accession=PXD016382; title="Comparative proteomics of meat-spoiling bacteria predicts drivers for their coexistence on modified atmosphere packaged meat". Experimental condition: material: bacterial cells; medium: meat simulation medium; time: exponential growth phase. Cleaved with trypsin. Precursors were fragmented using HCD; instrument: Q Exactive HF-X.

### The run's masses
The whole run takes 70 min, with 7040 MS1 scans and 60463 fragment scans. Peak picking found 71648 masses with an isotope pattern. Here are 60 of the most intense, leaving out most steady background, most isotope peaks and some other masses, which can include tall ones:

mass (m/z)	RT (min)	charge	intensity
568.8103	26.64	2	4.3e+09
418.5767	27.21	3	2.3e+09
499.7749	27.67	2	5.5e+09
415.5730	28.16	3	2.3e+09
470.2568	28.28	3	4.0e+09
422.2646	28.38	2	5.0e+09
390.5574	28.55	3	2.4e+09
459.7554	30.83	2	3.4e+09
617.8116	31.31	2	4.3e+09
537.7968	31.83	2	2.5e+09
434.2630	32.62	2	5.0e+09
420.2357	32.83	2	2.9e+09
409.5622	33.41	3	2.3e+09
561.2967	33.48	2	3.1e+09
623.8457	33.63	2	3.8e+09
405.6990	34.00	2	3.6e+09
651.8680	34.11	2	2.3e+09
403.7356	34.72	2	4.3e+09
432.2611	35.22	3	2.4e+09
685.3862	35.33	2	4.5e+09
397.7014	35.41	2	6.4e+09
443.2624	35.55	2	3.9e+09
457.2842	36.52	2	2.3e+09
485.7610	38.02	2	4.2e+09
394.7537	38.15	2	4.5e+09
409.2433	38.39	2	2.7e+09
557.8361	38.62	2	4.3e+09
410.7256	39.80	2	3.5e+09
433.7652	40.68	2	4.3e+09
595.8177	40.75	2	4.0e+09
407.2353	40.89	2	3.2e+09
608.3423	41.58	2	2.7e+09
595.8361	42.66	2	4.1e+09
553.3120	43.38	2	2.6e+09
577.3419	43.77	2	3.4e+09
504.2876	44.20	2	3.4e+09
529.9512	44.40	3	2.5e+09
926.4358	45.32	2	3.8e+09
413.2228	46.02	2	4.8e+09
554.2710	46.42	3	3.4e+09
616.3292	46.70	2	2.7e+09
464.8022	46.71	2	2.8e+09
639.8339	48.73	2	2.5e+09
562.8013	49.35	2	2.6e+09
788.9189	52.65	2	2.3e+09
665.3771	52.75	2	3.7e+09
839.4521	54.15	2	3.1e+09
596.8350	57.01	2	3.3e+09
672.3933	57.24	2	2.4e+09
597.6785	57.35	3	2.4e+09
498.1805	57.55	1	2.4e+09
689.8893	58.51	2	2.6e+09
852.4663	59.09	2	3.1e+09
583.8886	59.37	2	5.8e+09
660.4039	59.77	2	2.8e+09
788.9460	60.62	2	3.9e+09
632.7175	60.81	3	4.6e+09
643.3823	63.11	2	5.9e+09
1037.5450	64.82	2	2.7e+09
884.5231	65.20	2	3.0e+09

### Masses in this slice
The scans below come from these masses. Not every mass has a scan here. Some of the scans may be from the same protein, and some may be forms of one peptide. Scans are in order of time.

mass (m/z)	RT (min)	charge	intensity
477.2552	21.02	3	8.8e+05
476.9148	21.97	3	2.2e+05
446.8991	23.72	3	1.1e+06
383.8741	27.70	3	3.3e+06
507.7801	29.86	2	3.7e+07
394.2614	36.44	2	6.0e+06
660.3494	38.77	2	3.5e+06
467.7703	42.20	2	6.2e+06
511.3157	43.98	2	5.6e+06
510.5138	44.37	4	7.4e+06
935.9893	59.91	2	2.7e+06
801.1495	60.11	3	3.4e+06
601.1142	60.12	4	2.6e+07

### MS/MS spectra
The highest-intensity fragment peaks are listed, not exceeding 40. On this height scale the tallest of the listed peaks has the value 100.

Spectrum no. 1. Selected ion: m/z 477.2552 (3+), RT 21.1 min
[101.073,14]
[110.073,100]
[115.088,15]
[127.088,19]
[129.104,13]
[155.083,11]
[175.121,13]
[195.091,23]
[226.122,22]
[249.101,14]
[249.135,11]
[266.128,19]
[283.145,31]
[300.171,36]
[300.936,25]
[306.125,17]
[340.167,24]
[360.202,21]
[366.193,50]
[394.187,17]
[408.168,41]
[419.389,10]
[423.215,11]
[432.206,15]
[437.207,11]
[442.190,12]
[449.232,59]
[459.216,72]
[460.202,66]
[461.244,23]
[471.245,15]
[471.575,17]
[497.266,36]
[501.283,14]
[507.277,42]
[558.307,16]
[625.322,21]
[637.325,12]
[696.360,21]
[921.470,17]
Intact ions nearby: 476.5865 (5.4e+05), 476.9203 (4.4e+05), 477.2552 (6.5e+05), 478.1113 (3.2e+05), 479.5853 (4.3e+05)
Peak assignments: 101.073 immonium Q, 110.073 immonium H, 175.121 y1, 226.122 internal PQ, 249.101 b2-NH3, 249.135 y4²⁺, 266.128 b2, 340.167 y6-NH3²⁺, 360.202 y3, 366.193 a3, 394.187 b3, 461.244 y8²⁺, 497.266 y4, 507.277 b4, 625.322 y5, 637.325 y11-NH3²⁺, 696.360 y6, 921.470 y8
First choice: HQQLPQAQHNAR with an M+2 precursor
Confidence: 0.99

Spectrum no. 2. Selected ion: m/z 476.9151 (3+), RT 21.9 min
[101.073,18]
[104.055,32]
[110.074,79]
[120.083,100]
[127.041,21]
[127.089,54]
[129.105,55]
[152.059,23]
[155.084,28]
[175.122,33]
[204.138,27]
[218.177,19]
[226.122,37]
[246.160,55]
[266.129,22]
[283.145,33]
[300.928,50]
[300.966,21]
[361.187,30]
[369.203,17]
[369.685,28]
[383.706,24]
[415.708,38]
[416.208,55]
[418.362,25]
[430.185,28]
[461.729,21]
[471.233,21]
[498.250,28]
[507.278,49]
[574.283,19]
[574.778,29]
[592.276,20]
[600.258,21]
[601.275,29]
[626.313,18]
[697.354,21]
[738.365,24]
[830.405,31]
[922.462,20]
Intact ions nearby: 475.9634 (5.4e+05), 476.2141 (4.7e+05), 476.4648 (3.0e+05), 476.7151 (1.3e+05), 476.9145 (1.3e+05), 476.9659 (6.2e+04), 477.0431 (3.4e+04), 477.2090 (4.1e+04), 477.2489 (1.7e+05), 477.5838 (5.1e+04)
Peak assignments: 101.073 immonium Q, 110.074 immonium H, 175.122 y1, 246.160 y2, 266.129 b2, 361.187 y3, 461.729 y8²⁺, 471.233 parent-NH3³⁺, 498.250 y4, 507.278 b4, 626.313 y5, 697.354 y6, 922.462 y8
First choice: HQQLPQAQHN[+0.9840]AR
Confidence: 0.99

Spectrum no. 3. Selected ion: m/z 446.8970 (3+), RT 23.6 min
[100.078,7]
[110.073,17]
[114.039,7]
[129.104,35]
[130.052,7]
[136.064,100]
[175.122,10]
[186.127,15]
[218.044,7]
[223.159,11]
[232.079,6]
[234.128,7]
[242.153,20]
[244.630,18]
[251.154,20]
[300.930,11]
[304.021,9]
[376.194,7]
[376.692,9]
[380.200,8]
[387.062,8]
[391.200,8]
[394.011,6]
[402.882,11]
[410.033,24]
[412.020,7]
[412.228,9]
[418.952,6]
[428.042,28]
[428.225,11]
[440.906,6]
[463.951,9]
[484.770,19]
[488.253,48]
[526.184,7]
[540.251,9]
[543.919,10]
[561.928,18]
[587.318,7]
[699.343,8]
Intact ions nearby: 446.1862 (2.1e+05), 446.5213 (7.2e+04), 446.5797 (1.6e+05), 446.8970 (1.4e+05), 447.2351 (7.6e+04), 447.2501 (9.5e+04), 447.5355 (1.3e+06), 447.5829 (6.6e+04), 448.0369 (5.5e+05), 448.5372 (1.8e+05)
Peak assignments: 110.073 immonium H, 175.122 y1, 223.159 a2, 244.630 y4²⁺, 251.154 b2, 376.692 b6²⁺, 380.200 b3, 391.200 y3, 488.253 y4, 587.318 y5
First choice: HIQ[+0.9840]KEDVPSER
Confidence: 0.95

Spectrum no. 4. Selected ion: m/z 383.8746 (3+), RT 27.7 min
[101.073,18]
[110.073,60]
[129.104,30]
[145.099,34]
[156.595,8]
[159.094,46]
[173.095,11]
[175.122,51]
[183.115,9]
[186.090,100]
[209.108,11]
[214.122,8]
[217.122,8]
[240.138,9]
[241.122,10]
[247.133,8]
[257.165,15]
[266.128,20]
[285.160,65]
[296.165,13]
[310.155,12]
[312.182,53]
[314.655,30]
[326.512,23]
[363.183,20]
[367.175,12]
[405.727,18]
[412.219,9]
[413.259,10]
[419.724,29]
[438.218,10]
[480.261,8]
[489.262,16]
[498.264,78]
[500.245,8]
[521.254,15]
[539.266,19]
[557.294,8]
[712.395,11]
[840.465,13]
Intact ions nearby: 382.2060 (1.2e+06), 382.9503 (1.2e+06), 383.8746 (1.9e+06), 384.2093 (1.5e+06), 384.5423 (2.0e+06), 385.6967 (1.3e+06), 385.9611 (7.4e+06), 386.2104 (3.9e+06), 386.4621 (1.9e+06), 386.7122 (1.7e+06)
Peak assignments: 101.073 immonium Q, 110.073 immonium H, 145.099 a2, 156.595 y2²⁺, 159.094 immonium W, 173.095 b2, 175.122 y1, 209.108 internal AH, 241.122 y3-NH3²⁺, 266.128 internal HQ, 310.155 b3, 312.182 y2, 326.512 y7³⁺, 367.175 internal HQT, 412.219 y6-NH3²⁺, 419.724 b7²⁺, 438.218 b4, 480.261 y7-H2O²⁺, 489.262 y7²⁺, 498.264 y3, 521.254 b5-H2O, 539.266 b5, 712.395 y5, 840.465 y6
First choice: TAHQTLWHR
Confidence: 0.99

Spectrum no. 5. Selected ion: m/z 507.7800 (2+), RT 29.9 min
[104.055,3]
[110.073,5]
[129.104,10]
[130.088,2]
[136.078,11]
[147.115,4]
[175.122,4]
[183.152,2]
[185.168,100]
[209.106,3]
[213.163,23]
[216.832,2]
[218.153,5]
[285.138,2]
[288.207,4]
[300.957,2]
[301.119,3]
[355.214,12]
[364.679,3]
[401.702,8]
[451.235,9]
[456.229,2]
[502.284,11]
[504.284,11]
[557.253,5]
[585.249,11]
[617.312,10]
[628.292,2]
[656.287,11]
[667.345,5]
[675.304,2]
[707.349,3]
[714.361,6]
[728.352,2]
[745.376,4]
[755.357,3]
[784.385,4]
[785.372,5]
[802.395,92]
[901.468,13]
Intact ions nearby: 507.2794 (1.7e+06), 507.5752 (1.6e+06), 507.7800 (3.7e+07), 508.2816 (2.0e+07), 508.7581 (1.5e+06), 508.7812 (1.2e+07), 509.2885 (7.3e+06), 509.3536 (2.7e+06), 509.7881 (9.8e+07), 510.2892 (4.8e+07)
Peak assignments: 110.073 immonium H, 129.104 y1-H2O, 130.088 y1-NH3, 147.115 y1, 185.168 a2, 209.106 internal HA, 213.163 b2, 218.153 y2, 285.138 internal FH, 301.119 internal GQD, 355.214 y3, 364.679 y6-NH3²⁺, 401.702 y7²⁺, 451.235 y8²⁺, 502.284 y4, 617.312 y5, 728.352 y6-NH3, 745.376 y6, 784.385 y7-H2O, 785.372 y7-NH3, 802.395 y7, 901.468 y8
First choice: LVGQDFHAK
Confidence: 0.99

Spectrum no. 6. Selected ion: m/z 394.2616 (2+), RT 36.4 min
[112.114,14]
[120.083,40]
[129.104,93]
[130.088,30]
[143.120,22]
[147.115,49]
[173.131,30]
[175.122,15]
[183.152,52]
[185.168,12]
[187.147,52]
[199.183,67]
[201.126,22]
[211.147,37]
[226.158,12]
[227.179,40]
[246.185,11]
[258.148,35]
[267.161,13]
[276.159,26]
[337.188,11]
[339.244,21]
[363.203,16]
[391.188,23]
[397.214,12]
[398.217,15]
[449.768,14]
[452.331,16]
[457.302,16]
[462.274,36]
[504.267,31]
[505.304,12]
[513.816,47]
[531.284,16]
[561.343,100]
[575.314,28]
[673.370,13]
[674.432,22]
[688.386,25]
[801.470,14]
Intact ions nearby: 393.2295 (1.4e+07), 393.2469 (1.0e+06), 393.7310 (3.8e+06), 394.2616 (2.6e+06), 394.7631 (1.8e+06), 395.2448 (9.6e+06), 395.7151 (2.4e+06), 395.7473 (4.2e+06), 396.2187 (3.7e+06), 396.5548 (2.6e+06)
Peak assignments: 175.122 y1, 199.183 a2, 227.179 b2, 363.203 y3, 462.274 y4, 561.343 y5, 674.432 y6
First choice: ILVVTSR
Confidence: 0.95

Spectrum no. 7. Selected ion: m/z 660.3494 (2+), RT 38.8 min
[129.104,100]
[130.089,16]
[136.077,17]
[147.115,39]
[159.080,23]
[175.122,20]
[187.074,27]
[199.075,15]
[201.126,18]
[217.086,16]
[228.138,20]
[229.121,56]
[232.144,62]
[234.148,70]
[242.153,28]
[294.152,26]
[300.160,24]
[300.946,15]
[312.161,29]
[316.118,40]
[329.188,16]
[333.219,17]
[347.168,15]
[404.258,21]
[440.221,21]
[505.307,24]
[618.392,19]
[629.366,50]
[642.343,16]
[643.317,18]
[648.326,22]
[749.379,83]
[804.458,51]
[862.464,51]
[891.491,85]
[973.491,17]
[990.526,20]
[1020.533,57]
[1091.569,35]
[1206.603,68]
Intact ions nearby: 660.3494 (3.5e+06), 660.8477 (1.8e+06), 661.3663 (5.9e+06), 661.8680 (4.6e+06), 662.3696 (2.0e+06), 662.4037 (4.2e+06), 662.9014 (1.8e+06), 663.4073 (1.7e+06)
Peak assignments: 129.104 y1-H2O, 130.089 y1-NH3, 147.115 y1, 199.075 b2-H2O, 201.126 y2-NH3, 217.086 b2, 312.161 b3-H2O, 329.188 internal SLQ, 440.221 b4-H2O, 648.326 y6, 749.379 y7, 862.464 y8, 973.491 y9-NH3, 990.526 y9
First choice: ESLQITAEETAK
Confidence: 0.99

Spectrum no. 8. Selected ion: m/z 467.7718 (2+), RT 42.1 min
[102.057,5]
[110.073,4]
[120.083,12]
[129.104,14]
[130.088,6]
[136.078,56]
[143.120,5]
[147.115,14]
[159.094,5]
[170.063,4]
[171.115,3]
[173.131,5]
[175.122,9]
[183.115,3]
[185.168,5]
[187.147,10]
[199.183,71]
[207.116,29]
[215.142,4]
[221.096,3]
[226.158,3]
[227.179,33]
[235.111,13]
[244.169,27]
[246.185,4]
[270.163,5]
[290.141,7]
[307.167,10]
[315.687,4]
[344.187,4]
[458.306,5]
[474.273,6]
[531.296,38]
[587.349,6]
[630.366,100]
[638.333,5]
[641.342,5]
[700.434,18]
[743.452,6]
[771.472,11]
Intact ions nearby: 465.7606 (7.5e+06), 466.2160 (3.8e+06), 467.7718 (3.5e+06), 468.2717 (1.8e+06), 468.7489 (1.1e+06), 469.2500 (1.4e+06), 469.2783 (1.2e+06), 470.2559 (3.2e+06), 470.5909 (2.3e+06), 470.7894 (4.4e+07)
Peak assignments: 102.057 immonium E, 129.104 y1-H2O, 130.088 y1-NH3, 136.078 immonium Y, 147.115 y1, 207.116 a2, 226.158 y2-H2O, 235.111 b2, 244.169 y2, 344.187 internal LET, 458.306 y4, 587.349 y5, 700.434 y6, 771.472 y7
First choice: YALETLPK
Confidence: 0.99

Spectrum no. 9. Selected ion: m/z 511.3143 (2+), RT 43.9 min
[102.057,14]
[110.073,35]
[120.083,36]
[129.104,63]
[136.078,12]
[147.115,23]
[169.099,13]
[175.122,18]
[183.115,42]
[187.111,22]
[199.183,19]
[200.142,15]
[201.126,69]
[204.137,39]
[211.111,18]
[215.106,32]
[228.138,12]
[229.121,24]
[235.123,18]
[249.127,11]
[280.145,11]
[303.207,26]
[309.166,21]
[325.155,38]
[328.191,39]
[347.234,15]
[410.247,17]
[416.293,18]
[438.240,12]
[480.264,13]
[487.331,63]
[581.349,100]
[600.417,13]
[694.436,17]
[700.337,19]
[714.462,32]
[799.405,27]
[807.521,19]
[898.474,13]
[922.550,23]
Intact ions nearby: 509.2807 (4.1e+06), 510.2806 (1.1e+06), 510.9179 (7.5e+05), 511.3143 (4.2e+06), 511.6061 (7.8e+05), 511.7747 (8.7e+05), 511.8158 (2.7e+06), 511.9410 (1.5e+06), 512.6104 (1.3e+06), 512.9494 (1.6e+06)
Peak assignments: 110.073 immonium H, 129.104 y1-H2O, 147.115 y1, 187.111 a2, 215.106 b2, 328.191 b3, 347.234 y3, 581.349 y5, 694.436 y6, 807.521 y7, 922.550 y8
First choice: VDLLPHSLK
Confidence: 0.99

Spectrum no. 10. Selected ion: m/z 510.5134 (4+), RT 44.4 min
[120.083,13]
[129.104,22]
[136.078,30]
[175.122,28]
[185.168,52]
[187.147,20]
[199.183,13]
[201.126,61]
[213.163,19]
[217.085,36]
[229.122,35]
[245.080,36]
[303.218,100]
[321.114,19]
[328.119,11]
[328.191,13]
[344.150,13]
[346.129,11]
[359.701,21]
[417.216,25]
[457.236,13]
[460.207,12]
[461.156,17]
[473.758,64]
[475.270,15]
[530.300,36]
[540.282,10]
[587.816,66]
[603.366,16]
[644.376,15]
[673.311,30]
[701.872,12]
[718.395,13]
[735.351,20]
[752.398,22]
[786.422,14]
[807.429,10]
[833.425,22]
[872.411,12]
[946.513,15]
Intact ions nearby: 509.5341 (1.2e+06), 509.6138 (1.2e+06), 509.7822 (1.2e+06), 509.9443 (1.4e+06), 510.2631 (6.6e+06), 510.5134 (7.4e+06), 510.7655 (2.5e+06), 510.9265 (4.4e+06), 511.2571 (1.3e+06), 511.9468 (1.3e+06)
Peak assignments: 359.701 y6²⁺, 417.216 y7²⁺, 473.758 y8²⁺, 587.816 y10²⁺, 718.395 y6, 833.425 y7, 946.513 y8
First choice: KRM[+15.9949]MQDGEVLDIDEITK with an M+2 precursor
Confidence: 0.15
Lower-ranked matches: KRMM[+15.9949]QDGEVLDIDEITK with an M+2 precursor (confidence 0.15)
The site of the modification is ambiguous.

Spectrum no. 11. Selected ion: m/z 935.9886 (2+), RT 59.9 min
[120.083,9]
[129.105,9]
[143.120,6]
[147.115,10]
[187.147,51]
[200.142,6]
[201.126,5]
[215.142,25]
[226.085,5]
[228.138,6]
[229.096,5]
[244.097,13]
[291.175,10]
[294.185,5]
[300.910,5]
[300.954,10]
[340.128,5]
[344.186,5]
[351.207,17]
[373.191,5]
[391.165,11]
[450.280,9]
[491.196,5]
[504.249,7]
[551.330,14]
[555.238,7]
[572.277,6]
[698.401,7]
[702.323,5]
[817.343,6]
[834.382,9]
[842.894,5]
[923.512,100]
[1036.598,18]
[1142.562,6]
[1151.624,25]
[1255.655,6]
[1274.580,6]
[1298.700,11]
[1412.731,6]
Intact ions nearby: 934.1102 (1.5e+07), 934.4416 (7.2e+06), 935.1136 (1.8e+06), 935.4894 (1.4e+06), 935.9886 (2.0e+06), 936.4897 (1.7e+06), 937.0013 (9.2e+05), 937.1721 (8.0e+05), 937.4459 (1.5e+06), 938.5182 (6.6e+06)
Peak assignments: 120.083 immonium F, 129.105 y1-H2O, 147.115 y1, 187.147 a2, 201.126 internal TV, 215.142 b2, 226.085 internal EN-H2O, 229.096 internal NN, 244.097 internal EN, 294.185 y2, 344.186 b3, 351.207 y3, 373.191 internal PQF, 450.280 y4, 491.196 internal NNFD, 551.330 y5, 572.277 b5, 698.401 y6, 702.323 b6-NH3, 817.343 b7-NH3, 834.382 b7, 923.512 y8, 1036.598 y9, 1151.624 y10, 1298.700 y11, 1412.731 y12
First choice: TIENNFDIPQFTVGFK with an M+1 precursor
Confidence: 0.99

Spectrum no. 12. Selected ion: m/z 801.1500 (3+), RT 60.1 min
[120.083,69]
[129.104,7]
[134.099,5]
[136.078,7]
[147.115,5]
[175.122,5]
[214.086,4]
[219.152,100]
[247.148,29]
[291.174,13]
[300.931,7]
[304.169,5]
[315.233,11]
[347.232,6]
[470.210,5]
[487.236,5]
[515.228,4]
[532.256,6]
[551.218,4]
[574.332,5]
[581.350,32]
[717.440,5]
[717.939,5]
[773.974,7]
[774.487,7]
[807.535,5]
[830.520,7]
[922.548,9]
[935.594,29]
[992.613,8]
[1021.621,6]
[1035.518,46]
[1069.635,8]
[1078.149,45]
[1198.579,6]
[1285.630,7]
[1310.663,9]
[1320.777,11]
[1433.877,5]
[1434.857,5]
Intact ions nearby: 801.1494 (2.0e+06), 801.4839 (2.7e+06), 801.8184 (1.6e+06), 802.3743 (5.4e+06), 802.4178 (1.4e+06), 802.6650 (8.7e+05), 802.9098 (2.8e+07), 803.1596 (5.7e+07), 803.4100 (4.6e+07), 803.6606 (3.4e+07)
Compared with scan 9, the neutral mass is about 1379.81 Da heavier. The peaks in common include scan 9's y1, y3, y5 and y8.
Peak assignments: 120.083 immonium F, 129.104 y1-H2O, 147.115 y1, 219.152 a2, 247.148 b2, 291.174 y5²⁺, 304.169 b3, 347.232 y3, 515.228 b5-NH3, 532.256 b5, 581.350 y5, 717.440 y13²⁺, 717.939 y13²⁺ M+1, 773.974 y14²⁺, 830.520 y15²⁺, 922.548 y8, 935.594 y17²⁺, 992.613 y18²⁺, 1021.621 y9, 1069.635 y20-NH3²⁺, 1078.149 y20²⁺, 1320.777 y12, 1433.877 y13
First choice: FVGNNPILLLGNKVDLLPHSLK
Confidence: 0.99

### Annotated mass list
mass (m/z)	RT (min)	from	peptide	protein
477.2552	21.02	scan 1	HQQLPQAQHNAR with an M+2 precursor	mdxK
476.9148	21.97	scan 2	HQQLPQAQHN[+0.9840]AR	mdxK
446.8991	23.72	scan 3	HIQ[+0.9840]KEDVPSER	CSN1S1 of Bos taurus, a contaminant
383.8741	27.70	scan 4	TAHQTLWHR	mdxK
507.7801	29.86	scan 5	LVGQDFHAK	yqeH
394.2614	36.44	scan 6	ILVVTSR	mdxK
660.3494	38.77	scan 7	ESLQITAEETAK	mdxK
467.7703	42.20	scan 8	YALETLPK	mdxK
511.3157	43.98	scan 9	VDLLPHSLK	yqeH
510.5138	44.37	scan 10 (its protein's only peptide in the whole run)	KRM[+15.9949]MQDGEVLDIDEITK with an M+2 precursor (only a guess)	minD, if the peptide is right (rests on one peptide)
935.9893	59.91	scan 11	TIENNFDIPQFTVGFK with an M+1 precursor	mdxK
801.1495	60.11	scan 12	FVGNNPILLLGNKVDLLPHSLK	yqeH
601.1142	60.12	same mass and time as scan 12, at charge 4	FVGNNPILLLGNKVDLLPHSLK	yqeH

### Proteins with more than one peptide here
- Scans 1, 2, 4, 6, 7, 8 and 11: 6 peptides of Maltose phosphorylase (mdxK, A0A2X0S1T0). These scans cover residues 205-220, 260-266, 295-303, 385-396, 508-515 and 522-533 of its 757 residues.
- Scans 5, 9 and 12: 3 peptides of Potassium-dependent GTPase involved in ribosome 30S assembly (yqeH, A0A1D2KYZ3). These scans cover residues 94-115 and 320-328 of its 366 residues.